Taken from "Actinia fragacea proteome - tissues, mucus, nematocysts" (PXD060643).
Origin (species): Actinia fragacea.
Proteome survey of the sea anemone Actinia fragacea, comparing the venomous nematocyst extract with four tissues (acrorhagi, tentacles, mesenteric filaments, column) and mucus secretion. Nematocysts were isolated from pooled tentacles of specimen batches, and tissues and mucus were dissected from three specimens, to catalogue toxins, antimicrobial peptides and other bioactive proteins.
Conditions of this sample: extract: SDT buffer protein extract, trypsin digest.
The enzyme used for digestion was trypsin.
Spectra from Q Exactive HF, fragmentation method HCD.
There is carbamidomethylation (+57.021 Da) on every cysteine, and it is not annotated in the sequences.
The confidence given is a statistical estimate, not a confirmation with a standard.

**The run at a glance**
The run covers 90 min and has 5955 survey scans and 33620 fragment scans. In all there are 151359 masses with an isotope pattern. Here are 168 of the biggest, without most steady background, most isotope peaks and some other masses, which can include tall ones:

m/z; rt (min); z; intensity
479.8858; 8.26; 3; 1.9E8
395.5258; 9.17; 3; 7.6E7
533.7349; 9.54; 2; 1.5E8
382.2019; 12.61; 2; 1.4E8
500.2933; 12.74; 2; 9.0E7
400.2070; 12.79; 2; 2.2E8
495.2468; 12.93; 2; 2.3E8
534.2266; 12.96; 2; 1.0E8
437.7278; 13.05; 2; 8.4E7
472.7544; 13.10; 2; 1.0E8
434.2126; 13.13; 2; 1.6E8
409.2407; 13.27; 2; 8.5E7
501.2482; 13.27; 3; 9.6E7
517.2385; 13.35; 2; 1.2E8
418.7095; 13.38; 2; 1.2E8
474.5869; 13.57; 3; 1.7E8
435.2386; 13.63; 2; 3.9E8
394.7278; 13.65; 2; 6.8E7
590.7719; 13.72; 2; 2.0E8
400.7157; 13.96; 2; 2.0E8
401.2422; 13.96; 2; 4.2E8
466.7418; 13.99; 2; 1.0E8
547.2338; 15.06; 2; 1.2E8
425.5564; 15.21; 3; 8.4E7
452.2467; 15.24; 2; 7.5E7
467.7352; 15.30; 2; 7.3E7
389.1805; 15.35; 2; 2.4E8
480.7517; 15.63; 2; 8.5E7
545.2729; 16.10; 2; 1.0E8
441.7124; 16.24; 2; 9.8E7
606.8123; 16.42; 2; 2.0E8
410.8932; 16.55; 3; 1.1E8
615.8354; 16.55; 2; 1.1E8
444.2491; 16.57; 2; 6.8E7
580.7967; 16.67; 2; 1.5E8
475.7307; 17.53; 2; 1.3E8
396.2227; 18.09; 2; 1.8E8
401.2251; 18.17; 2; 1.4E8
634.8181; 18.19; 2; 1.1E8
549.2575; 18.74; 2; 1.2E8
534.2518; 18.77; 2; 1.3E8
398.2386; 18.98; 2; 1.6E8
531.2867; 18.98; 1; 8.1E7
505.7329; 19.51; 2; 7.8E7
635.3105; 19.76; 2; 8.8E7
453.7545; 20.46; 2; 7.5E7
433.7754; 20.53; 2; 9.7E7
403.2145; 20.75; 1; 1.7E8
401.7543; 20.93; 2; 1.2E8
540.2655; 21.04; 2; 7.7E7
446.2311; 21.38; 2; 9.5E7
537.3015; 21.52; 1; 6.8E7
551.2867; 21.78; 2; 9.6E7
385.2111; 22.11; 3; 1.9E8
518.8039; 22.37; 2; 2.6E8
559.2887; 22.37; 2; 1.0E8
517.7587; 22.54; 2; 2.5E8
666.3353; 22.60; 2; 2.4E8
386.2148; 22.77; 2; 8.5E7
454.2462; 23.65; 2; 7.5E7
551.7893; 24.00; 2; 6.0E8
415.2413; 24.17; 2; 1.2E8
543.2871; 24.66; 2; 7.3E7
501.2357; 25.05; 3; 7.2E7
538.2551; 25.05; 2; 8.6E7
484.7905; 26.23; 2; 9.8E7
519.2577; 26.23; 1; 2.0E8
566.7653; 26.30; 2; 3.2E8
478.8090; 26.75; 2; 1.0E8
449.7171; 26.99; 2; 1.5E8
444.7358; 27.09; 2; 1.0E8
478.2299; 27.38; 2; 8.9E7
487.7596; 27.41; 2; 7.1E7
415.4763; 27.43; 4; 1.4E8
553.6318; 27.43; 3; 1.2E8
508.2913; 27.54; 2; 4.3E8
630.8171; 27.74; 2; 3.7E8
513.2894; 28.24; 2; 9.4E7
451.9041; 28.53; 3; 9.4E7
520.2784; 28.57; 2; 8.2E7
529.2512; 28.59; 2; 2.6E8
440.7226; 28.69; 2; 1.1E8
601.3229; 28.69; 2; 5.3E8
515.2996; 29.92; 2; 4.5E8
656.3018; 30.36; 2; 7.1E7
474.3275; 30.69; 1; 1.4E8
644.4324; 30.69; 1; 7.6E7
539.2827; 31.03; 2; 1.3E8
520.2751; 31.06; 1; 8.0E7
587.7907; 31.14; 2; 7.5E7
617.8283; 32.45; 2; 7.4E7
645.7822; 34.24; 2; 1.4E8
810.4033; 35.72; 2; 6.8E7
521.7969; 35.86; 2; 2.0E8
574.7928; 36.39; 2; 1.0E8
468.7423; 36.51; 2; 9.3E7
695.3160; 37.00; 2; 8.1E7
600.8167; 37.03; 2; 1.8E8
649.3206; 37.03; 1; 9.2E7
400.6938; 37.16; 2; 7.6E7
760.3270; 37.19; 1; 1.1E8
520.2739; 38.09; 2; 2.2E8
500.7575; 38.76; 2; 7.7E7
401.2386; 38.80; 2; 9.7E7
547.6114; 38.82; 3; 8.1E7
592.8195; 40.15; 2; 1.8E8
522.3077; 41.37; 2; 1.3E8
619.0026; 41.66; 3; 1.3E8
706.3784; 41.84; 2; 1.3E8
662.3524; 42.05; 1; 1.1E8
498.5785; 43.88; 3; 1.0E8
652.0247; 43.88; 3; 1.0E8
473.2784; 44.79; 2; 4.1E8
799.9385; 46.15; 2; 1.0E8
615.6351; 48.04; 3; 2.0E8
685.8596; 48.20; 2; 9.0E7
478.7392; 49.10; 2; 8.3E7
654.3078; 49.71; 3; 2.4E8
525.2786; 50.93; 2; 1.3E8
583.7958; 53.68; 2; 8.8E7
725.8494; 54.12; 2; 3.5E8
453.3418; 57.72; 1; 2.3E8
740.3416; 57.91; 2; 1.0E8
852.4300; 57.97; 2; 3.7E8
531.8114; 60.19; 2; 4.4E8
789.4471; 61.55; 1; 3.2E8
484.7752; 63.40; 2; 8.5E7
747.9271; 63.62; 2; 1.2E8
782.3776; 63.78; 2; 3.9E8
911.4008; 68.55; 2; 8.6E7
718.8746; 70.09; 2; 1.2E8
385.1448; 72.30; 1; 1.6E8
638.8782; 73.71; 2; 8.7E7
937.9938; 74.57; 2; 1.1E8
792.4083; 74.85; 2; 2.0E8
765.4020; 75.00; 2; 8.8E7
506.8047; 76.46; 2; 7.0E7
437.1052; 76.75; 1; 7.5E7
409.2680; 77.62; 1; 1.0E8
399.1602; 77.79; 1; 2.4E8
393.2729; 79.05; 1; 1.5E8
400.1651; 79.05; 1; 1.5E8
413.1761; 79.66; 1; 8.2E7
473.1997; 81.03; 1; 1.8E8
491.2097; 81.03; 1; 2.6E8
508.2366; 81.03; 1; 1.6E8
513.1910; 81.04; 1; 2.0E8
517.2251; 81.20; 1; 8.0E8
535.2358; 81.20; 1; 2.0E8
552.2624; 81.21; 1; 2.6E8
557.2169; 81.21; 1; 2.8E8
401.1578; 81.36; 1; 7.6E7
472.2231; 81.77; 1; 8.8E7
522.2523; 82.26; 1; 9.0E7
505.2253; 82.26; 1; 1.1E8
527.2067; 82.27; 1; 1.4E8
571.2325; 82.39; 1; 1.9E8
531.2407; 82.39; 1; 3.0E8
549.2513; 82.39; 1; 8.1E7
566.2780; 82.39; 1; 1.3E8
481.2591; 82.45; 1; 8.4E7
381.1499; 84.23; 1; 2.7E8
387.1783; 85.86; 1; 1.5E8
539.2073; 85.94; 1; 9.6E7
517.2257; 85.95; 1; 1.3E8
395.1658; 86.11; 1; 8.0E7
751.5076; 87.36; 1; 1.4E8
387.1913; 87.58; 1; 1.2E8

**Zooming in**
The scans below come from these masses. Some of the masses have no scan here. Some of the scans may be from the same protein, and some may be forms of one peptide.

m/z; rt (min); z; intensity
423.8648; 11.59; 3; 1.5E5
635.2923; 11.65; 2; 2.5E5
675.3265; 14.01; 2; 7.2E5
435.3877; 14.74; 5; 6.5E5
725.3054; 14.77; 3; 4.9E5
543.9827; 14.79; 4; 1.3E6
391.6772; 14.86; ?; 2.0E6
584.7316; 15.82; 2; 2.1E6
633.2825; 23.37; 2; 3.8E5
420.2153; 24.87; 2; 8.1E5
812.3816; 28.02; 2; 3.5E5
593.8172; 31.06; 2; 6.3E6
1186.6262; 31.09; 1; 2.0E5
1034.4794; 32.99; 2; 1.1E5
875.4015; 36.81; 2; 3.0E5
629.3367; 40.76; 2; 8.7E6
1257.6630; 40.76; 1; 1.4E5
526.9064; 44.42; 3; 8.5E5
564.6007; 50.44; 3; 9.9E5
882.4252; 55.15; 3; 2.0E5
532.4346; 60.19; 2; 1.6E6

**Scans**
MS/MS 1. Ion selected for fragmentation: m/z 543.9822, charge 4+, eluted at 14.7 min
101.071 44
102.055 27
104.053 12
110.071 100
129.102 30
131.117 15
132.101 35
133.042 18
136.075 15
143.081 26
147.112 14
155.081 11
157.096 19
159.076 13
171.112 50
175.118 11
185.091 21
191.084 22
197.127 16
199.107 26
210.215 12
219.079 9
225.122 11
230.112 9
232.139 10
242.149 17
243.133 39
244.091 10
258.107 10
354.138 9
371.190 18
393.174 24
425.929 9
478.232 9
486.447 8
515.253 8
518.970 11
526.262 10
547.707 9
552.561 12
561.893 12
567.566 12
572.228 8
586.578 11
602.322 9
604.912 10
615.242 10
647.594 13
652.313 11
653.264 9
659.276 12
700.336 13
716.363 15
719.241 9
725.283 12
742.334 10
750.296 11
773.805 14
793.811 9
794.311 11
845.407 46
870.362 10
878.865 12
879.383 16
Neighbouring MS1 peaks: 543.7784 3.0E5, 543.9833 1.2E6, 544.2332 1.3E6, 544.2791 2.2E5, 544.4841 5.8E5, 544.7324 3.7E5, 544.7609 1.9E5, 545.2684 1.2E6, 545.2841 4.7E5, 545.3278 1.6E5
Putative peptide: TPSMCQDHHTVHTDHQEL
Confidence in the match: 90%
Other contenders: none close
Source protein: Glucosidase 2 subunit beta (LOC116287952, A0A6P8HD93, Actinia tenebrosa)
Peaks accounted for:
132.10 → y(1) +L
526.26 → y(4) +HQE
742.33 → y(6) +TD
879.38 → y(7) +H
878.87 → y(14)²⁺
199.11 → b(2) +TP
547.71 → b(9)²⁺
243.13 → y(2)-H2O
371.19 → y(3)-H2O
870.36 → y(14)-NH3²⁺
171.11 → a(2)
354.14 → internal-HTD
719.24 → internal-PSMCQD
101.07 → imm(Q)
102.06 → imm(E)
104.05 → imm(M)
110.07 → imm(H)
133.04 → imm(C(cam))

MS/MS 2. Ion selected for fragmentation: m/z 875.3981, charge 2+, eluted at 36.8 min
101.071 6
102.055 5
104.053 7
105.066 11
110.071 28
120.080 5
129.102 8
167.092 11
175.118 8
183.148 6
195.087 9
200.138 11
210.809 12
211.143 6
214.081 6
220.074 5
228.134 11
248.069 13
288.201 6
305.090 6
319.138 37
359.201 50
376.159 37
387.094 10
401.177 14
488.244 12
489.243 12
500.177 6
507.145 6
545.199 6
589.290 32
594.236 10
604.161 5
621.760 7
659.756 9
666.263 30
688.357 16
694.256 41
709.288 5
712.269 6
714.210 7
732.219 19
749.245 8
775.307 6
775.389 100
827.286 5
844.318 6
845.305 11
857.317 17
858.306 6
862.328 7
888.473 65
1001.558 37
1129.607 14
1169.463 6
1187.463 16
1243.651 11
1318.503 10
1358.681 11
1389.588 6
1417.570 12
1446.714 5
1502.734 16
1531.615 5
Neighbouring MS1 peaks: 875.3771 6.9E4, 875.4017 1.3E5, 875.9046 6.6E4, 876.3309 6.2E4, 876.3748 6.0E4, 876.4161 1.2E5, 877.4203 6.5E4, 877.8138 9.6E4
Putative peptide: SCGSDNQLISVTEPSR
Confidence in the match: 90%
Other contenders: none close
Source protein: Glucosidase 2 subunit beta (LOC116287952, A0A6P8HD93, Actinia tenebrosa)
Peaks accounted for:
175.12 → y(1) +R
359.20 → y(3) +PS
488.24 → y(4) +E
589.29 → y(5) +T
688.36 → y(6) +V
775.39 → y(7) +S
888.47 → y(8) +I
1001.56 → y(9) +L
1129.61 → y(10) +Q
1243.65 → y(11) +N
1358.68 → y(12) +D
1502.73 → y(14) +GS
248.07 → b(2) +SC
305.09 → b(3) +G
507.15 → b(5) +SD
749.25 → b(7) +NQ
862.33 → b(8) +L
604.16 → b(6)-NH3
732.22 → b(7)-NH3
844.32 → b(8)-H2O
845.31 → b(8)-NH3
220.07 → a(2)
101.07 → imm(Q)
102.06 → imm(E)

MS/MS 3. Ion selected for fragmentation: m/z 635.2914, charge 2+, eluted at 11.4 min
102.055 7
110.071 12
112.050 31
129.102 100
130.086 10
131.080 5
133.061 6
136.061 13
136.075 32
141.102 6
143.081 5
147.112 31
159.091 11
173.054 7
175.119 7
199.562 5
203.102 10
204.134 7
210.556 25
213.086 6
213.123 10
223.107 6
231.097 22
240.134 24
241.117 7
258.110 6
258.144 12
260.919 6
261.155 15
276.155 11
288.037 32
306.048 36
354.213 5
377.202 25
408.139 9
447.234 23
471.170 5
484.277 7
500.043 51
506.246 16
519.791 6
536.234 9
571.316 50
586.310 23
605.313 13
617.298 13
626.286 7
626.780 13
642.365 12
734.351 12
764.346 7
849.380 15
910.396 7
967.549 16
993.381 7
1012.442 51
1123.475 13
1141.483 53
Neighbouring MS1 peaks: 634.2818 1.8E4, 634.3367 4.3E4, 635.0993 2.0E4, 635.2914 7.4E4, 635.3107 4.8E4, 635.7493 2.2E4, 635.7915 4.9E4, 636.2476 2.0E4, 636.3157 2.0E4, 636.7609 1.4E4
Putative peptide: KEYDEVETEK
Confidence in the match: 99%
Other contenders: none close
Source protein: Glucosidase 2 subunit beta (LOC116287952, A0A6P8HD93, Actinia tenebrosa)
Peaks accounted for:
147.11 → y(1) +K
276.16 → y(2) +E
377.20 → y(3) +T
506.25 → y(4) +E
605.31 → y(5) +V
734.35 → y(6) +E
849.38 → y(7) +D
1012.44 → y(8) +Y
1141.48 → y(9) +E
258.14 → b(2) +KE
536.23 → b(4) +YD
764.35 → b(6) +EV
1123.48 → b(9) +ETE
129.10 → y(1)-H2O
130.09 → y(1)-NH3
240.13 → b(2)-H2O
241.12 → b(2)-NH3
626.29 → precursor-H2O²⁺
626.78 → precursor-NH3²⁺
408.14 → internal-EYD
102.06 → imm(E)
136.08 → imm(Y)

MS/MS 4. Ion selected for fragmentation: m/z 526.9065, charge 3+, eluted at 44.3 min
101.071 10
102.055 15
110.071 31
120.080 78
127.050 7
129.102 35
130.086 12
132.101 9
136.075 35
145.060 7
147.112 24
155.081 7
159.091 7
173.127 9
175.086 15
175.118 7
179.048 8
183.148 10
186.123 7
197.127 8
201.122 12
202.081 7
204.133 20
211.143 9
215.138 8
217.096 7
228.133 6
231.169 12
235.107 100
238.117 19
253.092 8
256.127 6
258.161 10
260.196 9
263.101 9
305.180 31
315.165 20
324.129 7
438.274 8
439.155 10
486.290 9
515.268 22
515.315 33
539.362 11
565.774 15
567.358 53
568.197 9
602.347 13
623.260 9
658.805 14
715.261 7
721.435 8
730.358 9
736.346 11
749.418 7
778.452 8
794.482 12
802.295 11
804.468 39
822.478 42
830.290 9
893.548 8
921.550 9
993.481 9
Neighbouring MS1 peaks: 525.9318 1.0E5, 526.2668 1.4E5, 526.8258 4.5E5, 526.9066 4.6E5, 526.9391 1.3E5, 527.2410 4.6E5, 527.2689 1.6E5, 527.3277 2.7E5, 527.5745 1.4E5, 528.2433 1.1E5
Putative peptide: DFGEHDEFSPLTGK
Confidence in the match: 99%
Other contenders: none close
Source protein: Glucosidase 2 subunit beta (LOC116287952, A0A6P8HD93, Actinia tenebrosa)
Peaks accounted for:
147.11 → y(1) +K
204.13 → y(2) +G
305.18 → y(3) +T
515.32 → y(5) +PL
258.16 → y(5)²⁺
602.35 → y(6) +S
749.42 → y(7) +F
993.48 → y(9) +DE
565.77 → y(10)²⁺ +H
658.81 → y(12)²⁺ +GE
263.10 → b(2) +DF
830.29 → b(7)
129.10 → y(1)-H2O
130.09 → y(1)-NH3
186.12 → y(2)-H2O
201.12 → y(4)-NH3²⁺
235.11 → a(2)
802.30 → a(7)
183.15 → internal-PL-CO
197.13 → internal-LT-H2O
211.14 → internal-PL
215.14 → internal-LT
253.09 → internal-HD
324.13 → internal-GEH
439.16 → internal-GEHD
102.06 → imm(E)
110.07 → imm(H)
120.08 → imm(F)

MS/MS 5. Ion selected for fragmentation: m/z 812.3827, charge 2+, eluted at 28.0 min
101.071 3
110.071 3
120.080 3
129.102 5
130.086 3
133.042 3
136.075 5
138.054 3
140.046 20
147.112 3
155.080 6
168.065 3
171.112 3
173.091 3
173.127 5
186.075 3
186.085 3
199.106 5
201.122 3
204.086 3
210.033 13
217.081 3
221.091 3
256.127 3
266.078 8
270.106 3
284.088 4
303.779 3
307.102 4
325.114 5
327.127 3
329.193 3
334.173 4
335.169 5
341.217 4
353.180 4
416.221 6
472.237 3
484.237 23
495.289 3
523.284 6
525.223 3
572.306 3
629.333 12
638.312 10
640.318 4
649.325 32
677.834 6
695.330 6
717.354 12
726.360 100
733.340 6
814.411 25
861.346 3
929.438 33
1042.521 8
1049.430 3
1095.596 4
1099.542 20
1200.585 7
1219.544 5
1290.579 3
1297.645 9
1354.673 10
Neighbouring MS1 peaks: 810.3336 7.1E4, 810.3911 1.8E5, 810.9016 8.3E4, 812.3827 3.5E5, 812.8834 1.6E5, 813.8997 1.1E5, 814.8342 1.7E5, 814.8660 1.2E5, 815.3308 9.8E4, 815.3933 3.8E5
Putative peptide: GDPGPTGIDGQGGVAGP(+15.99)R
Confidence in the match: 60%
Other contenders: other, 40%
Source protein: Collagen alpha-1(I) chain-like (LOC116294868, A0A6P8I0K1, Actinia tenebrosa), if the peptide is right
Peaks accounted for:
416.22 → y(4)
572.31 → y(6) +GV
629.33 → y(7) +G
814.41 → y(9) +GQ
929.44 → y(10) +D
1042.52 → y(11) +I
1099.54 → y(12) +G
1200.59 → y(13) +T
1297.65 → y(14) +P
649.33 → y(14)²⁺
1354.67 → y(15) +G
677.83 → y(15)²⁺
726.36 → y(16)²⁺ +P
270.11 → b(3) +GDP
327.13 → b(4) +G
525.22 → b(6) +PT
695.33 → b(8) +GI
640.32 → y(14)-H2O²⁺
717.35 → y(16)-H2O²⁺
155.08 → internal-PG
171.11 → internal-GI
186.09 → internal-GQ
199.11 → internal-PT
256.13 → internal-GPT
353.18 → internal-PGPT
484.24 → internal-PTGID
523.28 → internal-PGPTGI
101.07 → imm(Q)

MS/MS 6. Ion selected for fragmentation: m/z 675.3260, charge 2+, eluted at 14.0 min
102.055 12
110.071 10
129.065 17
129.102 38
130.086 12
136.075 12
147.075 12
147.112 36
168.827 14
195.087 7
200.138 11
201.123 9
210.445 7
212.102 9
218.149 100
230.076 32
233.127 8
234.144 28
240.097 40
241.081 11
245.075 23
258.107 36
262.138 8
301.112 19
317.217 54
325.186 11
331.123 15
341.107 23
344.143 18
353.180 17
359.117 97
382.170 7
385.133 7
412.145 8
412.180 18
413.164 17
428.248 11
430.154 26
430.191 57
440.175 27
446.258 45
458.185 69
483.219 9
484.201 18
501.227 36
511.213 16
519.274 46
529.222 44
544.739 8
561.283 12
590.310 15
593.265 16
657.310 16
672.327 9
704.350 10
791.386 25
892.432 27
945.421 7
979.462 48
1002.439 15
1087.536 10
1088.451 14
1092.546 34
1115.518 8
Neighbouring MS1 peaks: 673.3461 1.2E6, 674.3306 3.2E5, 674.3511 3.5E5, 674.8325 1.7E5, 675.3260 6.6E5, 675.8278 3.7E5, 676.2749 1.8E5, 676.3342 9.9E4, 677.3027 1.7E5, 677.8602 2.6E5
Putative peptide: EQISTSNAPSTSK
Confidence in the match: 99%
Other contenders: none close
Source protein: F-box only protein 7-like isoform X1 (LOC116292663, A0A6P8HHJ2, Actinia tenebrosa)
Peaks accounted for:
147.11 → y(1) +K
234.14 → y(2) +S
519.27 → y(5) +PST
590.31 → y(6) +A
704.35 → y(7) +N
791.39 → y(8) +S
892.43 → y(9) +T
979.46 → y(10) +S
1092.55 → y(11) +I
258.11 → b(2) +EQ
129.10 → y(1)-H2O
130.09 → y(1)-NH3
240.10 → b(2)-H2O
241.08 → b(2)-NH3
353.18 → b(3)-H2O
102.06 → a(1)

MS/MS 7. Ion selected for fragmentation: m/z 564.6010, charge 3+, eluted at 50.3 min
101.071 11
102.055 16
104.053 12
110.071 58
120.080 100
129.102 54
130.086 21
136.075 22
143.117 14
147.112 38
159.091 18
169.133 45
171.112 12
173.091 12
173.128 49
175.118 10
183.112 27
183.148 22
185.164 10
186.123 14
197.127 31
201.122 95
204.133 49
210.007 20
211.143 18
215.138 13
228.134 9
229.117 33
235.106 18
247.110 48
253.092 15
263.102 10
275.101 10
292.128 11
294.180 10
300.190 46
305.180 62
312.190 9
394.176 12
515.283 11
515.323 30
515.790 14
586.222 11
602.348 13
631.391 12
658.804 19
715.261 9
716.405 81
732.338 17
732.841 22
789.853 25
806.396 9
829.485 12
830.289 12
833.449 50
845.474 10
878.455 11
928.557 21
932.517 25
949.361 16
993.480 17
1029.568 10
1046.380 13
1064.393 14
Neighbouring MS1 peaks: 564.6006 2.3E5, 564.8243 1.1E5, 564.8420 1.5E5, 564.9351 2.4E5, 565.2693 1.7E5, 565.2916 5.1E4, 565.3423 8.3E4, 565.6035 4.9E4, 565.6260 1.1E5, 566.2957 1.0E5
Against scan 4, the neutral mass is about 113.08 Da heavier. Shared peaks include scan 4's y(1), y(2), y(3), y(6), y(9) and y(12)²⁺.
Putative peptide: IDFGEHDEFSPLTGK
Confidence in the match: 99%
Other contenders: none close
Source protein: Glucosidase 2 subunit beta (LOC116287952, A0A6P8HD93, Actinia tenebrosa)
Peaks accounted for:
147.11 → y(1) +K
204.13 → y(2) +G
305.18 → y(3) +T
602.35 → y(6) +SPL
878.46 → y(8) +EF
993.48 → y(9) +D
658.80 → y(12)²⁺ +GEH
732.34 → y(13)²⁺ +F
789.85 → y(14)²⁺ +D
229.12 → b(2) +ID
129.10 → y(1)-H2O
130.09 → y(1)-NH3
186.12 → y(2)-H2O
201.12 → a(2)
294.18 → internal-PLT-H2O
312.19 → internal-PLT
102.06 → imm(E)
110.07 → imm(H)
120.08 → imm(F)
732.84 → y(13)²⁺ 13C

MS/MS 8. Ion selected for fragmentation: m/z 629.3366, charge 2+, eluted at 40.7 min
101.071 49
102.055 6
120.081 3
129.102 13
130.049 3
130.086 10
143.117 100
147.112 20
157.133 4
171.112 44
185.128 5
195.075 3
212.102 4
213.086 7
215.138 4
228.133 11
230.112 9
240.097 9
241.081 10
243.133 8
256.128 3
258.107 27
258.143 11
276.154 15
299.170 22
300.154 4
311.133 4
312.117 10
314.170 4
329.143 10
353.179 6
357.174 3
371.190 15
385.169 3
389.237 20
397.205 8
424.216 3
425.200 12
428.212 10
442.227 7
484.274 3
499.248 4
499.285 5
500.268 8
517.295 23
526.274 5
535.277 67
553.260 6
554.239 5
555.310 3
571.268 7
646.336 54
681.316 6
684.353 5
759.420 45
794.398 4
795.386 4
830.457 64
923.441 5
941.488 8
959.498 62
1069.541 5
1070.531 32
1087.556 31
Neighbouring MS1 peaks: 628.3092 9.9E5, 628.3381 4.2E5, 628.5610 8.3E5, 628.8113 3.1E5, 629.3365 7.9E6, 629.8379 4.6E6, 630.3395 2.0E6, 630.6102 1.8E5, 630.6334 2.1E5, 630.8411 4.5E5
Putative peptide: AVQEALEQLEK
Confidence in the match: 99%
Other contenders: none close
Source protein: Uncharacterized protein LOC116300735 (LOC116300735, A0A6P8IFK0, Actinia tenebrosa)
Peaks accounted for:
147.11 → y(1) +K
276.15 → y(2) +E
389.24 → y(3) +L
517.30 → y(4) +Q
646.34 → y(5) +E
759.42 → y(6) +L
830.46 → y(7) +A
959.50 → y(8) +E
1087.56 → y(9) +Q
171.11 → b(2) +AV
299.17 → b(3) +Q
428.21 → b(4) +E
499.25 → b(5) +A
129.10 → y(1)-H2O
130.09 → y(1)-NH3
258.14 → y(2)-H2O
499.29 → y(4)-H2O
500.27 → y(4)-NH3
941.49 → y(8)-H2O
1069.54 → y(9)-H2O
1070.53 → y(9)-NH3
535.28 → y(9)-H2O²⁺
143.12 → a(2)
157.13 → internal-AL-CO
185.13 → internal-AL
215.14 → internal-LE-CO
228.13 → internal-VQ
230.11 → internal-QE-CO
240.10 → internal-QE-H2O
243.13 → internal-LE
258.11 → internal-QE
311.13 → internal-QEA-H2O
314.17 → internal-EAL
329.14 → internal-QEA
353.18 → internal-LEQ-H2O
357.17 → internal-VQE
371.19 → internal-LEQ
442.23 → internal-QEAL
484.27 → internal-LEQL
101.07 → imm(Q)
102.06 → imm(E)

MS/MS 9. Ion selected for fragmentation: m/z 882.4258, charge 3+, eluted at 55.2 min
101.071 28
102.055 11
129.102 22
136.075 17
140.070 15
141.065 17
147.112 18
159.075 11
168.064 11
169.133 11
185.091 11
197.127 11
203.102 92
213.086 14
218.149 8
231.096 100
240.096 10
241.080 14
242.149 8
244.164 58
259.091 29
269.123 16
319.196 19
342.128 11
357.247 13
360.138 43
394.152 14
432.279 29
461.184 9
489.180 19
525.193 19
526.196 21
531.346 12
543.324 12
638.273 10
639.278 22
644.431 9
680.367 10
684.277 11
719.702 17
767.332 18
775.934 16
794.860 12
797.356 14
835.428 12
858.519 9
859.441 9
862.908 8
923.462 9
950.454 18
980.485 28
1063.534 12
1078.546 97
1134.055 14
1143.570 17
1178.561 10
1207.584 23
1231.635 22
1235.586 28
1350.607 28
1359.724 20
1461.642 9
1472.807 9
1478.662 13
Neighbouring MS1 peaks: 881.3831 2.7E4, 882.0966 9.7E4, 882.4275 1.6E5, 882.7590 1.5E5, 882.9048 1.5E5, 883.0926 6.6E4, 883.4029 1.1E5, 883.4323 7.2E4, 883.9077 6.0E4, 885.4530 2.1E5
Putative peptide: TEEEPVNEDEIKEEDDVLVLTAK via the M+1 peak
Confidence in the match: 99%
Other contenders: none close
Source protein: Protein disulfide-isomerase (LOC116301764, A0A6P8IJX6, Actinia tenebrosa)
Peaks accounted for:
147.11 → y(1) +K
218.15 → y(2) +A
319.20 → y(3) +T
432.28 → y(4) +L
531.35 → y(5) +V
644.43 → y(6) +L
858.52 → y(8) +DV
1231.64 → y(11) +EED
1359.72 → y(12) +K
680.37 → y(12)²⁺
1472.81 → y(13) +I
923.46 → y(16)²⁺ +EDE
980.49 → y(17)²⁺ +N
1078.55 → y(19)²⁺ +PV
1207.58 → y(21)²⁺ +EE
231.10 → b(2) +TE
360.14 → b(3) +E
489.18 → b(4) +E
129.10 → y(1)-H2O
1134.06 → y(20)-H2O²⁺
213.09 → b(2)-H2O
342.13 → b(3)-H2O
203.10 → a(2)
461.18 → a(4)
169.13 → internal-PV-CO
197.13 → internal-PV
241.08 → internal-EE-H2O
259.09 → internal-EE
684.28 → internal-PVNEDE
102.06 → imm(E)

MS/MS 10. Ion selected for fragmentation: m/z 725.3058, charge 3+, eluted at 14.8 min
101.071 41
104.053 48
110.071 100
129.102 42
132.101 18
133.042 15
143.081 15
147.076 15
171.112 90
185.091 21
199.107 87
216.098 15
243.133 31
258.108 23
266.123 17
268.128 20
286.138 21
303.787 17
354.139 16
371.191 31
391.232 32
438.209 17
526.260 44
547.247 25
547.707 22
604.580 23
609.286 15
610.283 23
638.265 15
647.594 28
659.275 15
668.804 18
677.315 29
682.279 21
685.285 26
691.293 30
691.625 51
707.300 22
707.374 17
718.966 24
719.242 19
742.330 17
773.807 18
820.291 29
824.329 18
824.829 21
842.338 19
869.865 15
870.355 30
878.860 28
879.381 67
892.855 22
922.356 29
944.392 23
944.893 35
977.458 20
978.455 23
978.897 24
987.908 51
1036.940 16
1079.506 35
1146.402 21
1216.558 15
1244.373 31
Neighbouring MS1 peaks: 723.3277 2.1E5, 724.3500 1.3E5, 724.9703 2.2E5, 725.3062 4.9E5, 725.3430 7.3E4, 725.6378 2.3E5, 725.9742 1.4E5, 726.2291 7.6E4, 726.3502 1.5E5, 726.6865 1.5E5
Putative peptide: TPSMCQDHHTVHTDHQEL via the M+1 peak
Confidence in the match: 99%
Other contenders: none close
Source protein: Glucosidase 2 subunit beta (LOC116287952, A0A6P8HD93, Actinia tenebrosa)
Peaks accounted for:
132.10 → y(1) +L
526.26 → y(4) +HQE
742.33 → y(6) +TD
879.38 → y(7) +H
978.46 → y(8) +V
1079.51 → y(9) +T
1216.56 → y(10) +H
677.32 → y(11)²⁺ +H
878.86 → y(14)²⁺ +CQD
944.39 → y(15)²⁺ +M
987.91 → y(16)²⁺ +S
691.29 → y(17)³⁺ +P
199.11 → b(2) +TP
286.14 → b(3) +S
820.29 → b(7)
547.71 → b(9)²⁺ +HH
824.33 → b(14)²⁺
892.86 → b(15)²⁺ +H
243.13 → y(2)-H2O
371.19 → y(3)-H2O
668.80 → y(11)-NH3²⁺
869.87 → y(14)-H2O²⁺
870.36 → y(14)-NH3²⁺
978.90 → y(16)-H2O²⁺
268.13 → b(3)-H2O
171.11 → a(2)
718.97 → precursor-H2O³⁺
185.09 → internal-PS
258.11 → internal-QE
266.12 → internal-HQ
354.14 → internal-HTD
719.24 → internal-PSMCQD
101.07 → imm(Q)
104.05 → imm(M)
110.07 → imm(H)
133.04 → imm(C(cam))
691.63 → y(17)³⁺ 13C
824.83 → b(14)²⁺ 13C
944.89 → y(15)²⁺ 13C

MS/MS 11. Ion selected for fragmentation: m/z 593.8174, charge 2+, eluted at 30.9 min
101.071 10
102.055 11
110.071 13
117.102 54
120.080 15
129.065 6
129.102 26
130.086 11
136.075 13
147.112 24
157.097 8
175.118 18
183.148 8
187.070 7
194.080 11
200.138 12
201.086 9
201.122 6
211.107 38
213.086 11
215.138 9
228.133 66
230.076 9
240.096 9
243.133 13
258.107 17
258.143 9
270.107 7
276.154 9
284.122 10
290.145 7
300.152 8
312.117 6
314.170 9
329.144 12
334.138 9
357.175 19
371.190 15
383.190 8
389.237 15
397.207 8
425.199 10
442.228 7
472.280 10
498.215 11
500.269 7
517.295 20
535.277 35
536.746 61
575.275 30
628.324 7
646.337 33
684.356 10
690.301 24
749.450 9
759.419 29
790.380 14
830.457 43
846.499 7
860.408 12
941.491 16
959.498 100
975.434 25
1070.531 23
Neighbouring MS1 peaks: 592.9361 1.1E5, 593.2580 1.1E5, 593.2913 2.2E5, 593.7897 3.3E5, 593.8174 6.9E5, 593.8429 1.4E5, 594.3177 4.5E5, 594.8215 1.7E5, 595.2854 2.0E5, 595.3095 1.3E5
Compared with scan 8, the neutral mass is about 71.04 Da lighter. Recurring here: scan 8's y(1), y(2), y(3), y(4), y(5), y(6), y(7) and y(8). Moved by the same mass: that scan's b(3) to 228.13 (b(2) here), b(4) to 357.18 (b(3) here).
Putative peptide: VQEALEQLEK
Confidence in the match: 99%
Other contenders: none close
Source protein: Uncharacterized protein LOC116300735 (LOC116300735, A0A6P8IFK0, Actinia tenebrosa)
Peaks accounted for:
147.11 → y(1) +K
276.15 → y(2) +E
389.24 → y(3) +L
517.30 → y(4) +Q
646.34 → y(5) +E
759.42 → y(6) +L
830.46 → y(7) +A
959.50 → y(8) +E
228.13 → b(2) +VQ
357.18 → b(3) +E
129.10 → y(1)-H2O
130.09 → y(1)-NH3
258.14 → y(2)-H2O
500.27 → y(4)-NH3
628.32 → y(5)-H2O
941.49 → y(8)-H2O
1070.53 → y(9)-NH3
535.28 → y(9)-H2O²⁺
211.11 → b(2)-NH3
200.14 → a(2)
201.09 → internal-EA
215.14 → internal-LE-CO
240.10 → internal-QE-H2O
243.13 → internal-LE
258.11 → internal-QE
314.17 → internal-EAL
329.14 → internal-QEA
371.19 → internal-LEQ
442.23 → internal-QEAL
101.07 → imm(Q)
102.06 → imm(E)

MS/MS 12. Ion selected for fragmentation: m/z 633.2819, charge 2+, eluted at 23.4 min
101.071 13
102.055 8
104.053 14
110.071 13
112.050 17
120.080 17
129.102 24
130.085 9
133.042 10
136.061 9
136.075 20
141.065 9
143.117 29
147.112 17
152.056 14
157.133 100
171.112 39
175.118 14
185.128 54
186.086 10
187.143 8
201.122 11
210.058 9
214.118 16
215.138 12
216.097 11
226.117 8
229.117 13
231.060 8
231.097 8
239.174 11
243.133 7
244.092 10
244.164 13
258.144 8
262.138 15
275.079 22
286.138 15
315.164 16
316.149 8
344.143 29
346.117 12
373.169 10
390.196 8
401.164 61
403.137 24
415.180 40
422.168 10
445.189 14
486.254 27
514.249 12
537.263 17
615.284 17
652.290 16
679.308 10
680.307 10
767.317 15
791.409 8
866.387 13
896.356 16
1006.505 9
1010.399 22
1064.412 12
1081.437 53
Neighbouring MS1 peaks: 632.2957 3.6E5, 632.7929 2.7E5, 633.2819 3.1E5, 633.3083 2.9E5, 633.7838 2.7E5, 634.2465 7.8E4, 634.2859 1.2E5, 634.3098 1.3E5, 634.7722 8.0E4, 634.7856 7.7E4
Putative peptide: AIANEDDFQDK
Confidence in the match: 99%
Other contenders: none close
Source protein: Protein disulfide-isomerase (LOC116301764, A0A6P8IJX6, Actinia tenebrosa)
Peaks accounted for:
147.11 → y(1) +K
262.14 → y(2) +D
390.20 → y(3) +Q
537.26 → y(4) +F
652.29 → y(5) +D
767.32 → y(6) +D
896.36 → y(7) +E
1010.40 → y(8) +N
1081.44 → y(9) +A
185.13 → b(2) +AI
129.10 → y(1)-H2O
130.09 → y(1)-NH3
373.17 → y(3)-NH3
1064.41 → y(9)-NH3
157.13 → a(2)
101.07 → imm(Q)
102.06 → imm(E)
120.08 → imm(F)

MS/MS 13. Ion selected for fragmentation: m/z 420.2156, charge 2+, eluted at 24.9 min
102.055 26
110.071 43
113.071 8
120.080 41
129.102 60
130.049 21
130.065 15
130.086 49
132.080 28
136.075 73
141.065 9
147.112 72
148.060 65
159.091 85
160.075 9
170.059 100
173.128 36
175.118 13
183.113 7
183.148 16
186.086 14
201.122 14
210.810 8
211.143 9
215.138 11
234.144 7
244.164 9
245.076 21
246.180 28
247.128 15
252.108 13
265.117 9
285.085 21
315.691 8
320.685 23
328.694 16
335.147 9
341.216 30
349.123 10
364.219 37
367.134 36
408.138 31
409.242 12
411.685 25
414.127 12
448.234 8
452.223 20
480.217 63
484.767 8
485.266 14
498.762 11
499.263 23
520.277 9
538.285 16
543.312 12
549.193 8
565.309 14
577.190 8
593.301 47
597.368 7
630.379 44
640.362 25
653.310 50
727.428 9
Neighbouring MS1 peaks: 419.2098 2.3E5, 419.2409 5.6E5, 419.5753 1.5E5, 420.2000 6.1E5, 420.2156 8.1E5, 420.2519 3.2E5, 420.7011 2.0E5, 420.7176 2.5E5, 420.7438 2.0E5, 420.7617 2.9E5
Putative peptide: HNDILVE
Confidence in the match: 95%
Other contenders: none close
Source protein: Protein disulfide-isomerase (LOC116301764, A0A6P8IJX6, Actinia tenebrosa)
Peaks accounted for:
148.06 → y(1) +E
247.13 → y(2) +V
252.11 → b(2) +HN
367.13 → b(3) +D
480.22 → b(4) +I
593.30 → b(5) +L
130.05 → y(1)-H2O
349.12 → b(3)-H2O
452.22 → a(4)
565.31 → a(5)
102.06 → imm(E)
110.07 → imm(H)

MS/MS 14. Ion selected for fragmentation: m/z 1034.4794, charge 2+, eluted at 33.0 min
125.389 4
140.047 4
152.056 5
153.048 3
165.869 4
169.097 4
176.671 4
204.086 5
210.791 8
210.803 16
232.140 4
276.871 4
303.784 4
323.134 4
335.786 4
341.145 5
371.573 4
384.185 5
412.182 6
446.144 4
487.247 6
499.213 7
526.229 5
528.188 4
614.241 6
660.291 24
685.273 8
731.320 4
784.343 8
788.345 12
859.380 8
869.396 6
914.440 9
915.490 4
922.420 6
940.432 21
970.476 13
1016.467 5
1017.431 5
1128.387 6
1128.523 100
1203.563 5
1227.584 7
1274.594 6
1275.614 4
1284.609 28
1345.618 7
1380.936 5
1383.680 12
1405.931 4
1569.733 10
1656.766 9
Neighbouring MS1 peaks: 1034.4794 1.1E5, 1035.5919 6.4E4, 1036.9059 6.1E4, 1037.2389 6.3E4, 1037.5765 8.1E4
Putative peptide: APDGASGEVGVP(+15.99)GVAGAP(+15.99)GEEGR
Confidence in the match: 70%
Other contenders: other, 30%
Source protein: Collagen alpha-1(I) chain-like (LOC116294868, A0A6P8I0K1, Actinia tenebrosa), if the peptide is right
Peaks accounted for:
232.14 → y(2) +GR
660.29 → y(6)
731.32 → y(7) +A
788.35 → y(8) +G
859.38 → y(9) +A
1128.52 → y(12) +P(+15.99)GV
1227.58 → y(13) +V
1284.61 → y(14) +G
1383.68 → y(15) +V
1569.73 → y(17) +GE
1656.77 → y(18) +S
169.10 → b(2) +AP
341.15 → b(4) +DG
412.18 → b(5) +A
499.21 → b(6) +S
685.27 → b(8) +GE
784.34 → b(9) +V
940.43 → b(11) +GV
323.13 → b(4)-H2O
922.42 → b(11)-H2O
384.19 → a(5)

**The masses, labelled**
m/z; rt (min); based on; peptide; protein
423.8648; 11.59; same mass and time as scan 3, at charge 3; KEYDEVETEK; Glucosidase 2 subunit beta (A0A6P8HD93)
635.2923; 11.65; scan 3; KEYDEVETEK; Glucosidase 2 subunit beta (A0A6P8HD93)
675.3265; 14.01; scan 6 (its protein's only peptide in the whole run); EQISTSNAPSTSK; F-box only protein 7-like isoform X1 (A0A6P8HHJ2) (rests on one peptide)
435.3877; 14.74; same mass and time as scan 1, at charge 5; TPSMCQDHHTVHTDHQEL; Glucosidase 2 subunit beta (A0A6P8HD93)
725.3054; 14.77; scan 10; TPSMCQDHHTVHTDHQEL via the M+1 peak; Glucosidase 2 subunit beta (A0A6P8HD93)
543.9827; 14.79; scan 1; TPSMCQDHHTVHTDHQEL; Glucosidase 2 subunit beta (A0A6P8HD93)
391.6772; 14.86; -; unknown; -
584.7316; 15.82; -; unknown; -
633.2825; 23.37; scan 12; AIANEDDFQDK; Protein disulfide-isomerase (A0A6P8IJX6)
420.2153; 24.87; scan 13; HNDILVE; Protein disulfide-isomerase (A0A6P8IJX6)
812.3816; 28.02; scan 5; GDPGPTGIDGQGGVAGP(+15.99)R (uncertain); Collagen alpha-1(I) chain-like (A0A6P8I0K1), if the peptide is right
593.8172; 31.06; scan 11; VQEALEQLEK; Uncharacterized protein LOC116300735 (A0A6P8IFK0)
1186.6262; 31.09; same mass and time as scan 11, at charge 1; VQEALEQLEK; Uncharacterized protein LOC116300735 (A0A6P8IFK0)
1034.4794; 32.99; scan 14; APDGASGEVGVP(+15.99)GVAGAP(+15.99)GEEGR (uncertain); Collagen alpha-1(I) chain-like (A0A6P8I0K1), if the peptide is right
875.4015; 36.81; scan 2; SCGSDNQLISVTEPSR; Glucosidase 2 subunit beta (A0A6P8HD93)
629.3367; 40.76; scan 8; AVQEALEQLEK; Uncharacterized protein LOC116300735 (A0A6P8IFK0)
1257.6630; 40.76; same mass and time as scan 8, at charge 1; AVQEALEQLEK; Uncharacterized protein LOC116300735 (A0A6P8IFK0)
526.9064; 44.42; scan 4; DFGEHDEFSPLTGK; Glucosidase 2 subunit beta (A0A6P8HD93)
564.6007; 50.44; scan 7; IDFGEHDEFSPLTGK; Glucosidase 2 subunit beta (A0A6P8HD93)
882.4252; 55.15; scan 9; TEEEPVNEDEIKEEDDVLVLTAK via the M+1 peak; Protein disulfide-isomerase (A0A6P8IJX6)
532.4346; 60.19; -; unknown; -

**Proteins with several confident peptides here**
- Scans 1, 2, 3, 4, 7 and 10: 5 peptides of Glucosidase 2 subunit beta (LOC116287952, A0A6P8HD93, Actinia tenebrosa). These scans cover residues 341-350, 366-380, 449-464 and 473-490 of its 490 residues.
- Scans 8 and 11: 2 peptides of Uncharacterized protein LOC116300735 (LOC116300735, A0A6P8IFK0, Actinia tenebrosa). These scans cover residues 14-24 of its 284 residues.
- Scans 9, 12 and 13: 3 peptides of Protein disulfide-isomerase (LOC116301764, A0A6P8IJX6, Actinia tenebrosa). These scans cover residues 46-68, 77-83 and 448-458 of its 641 residues.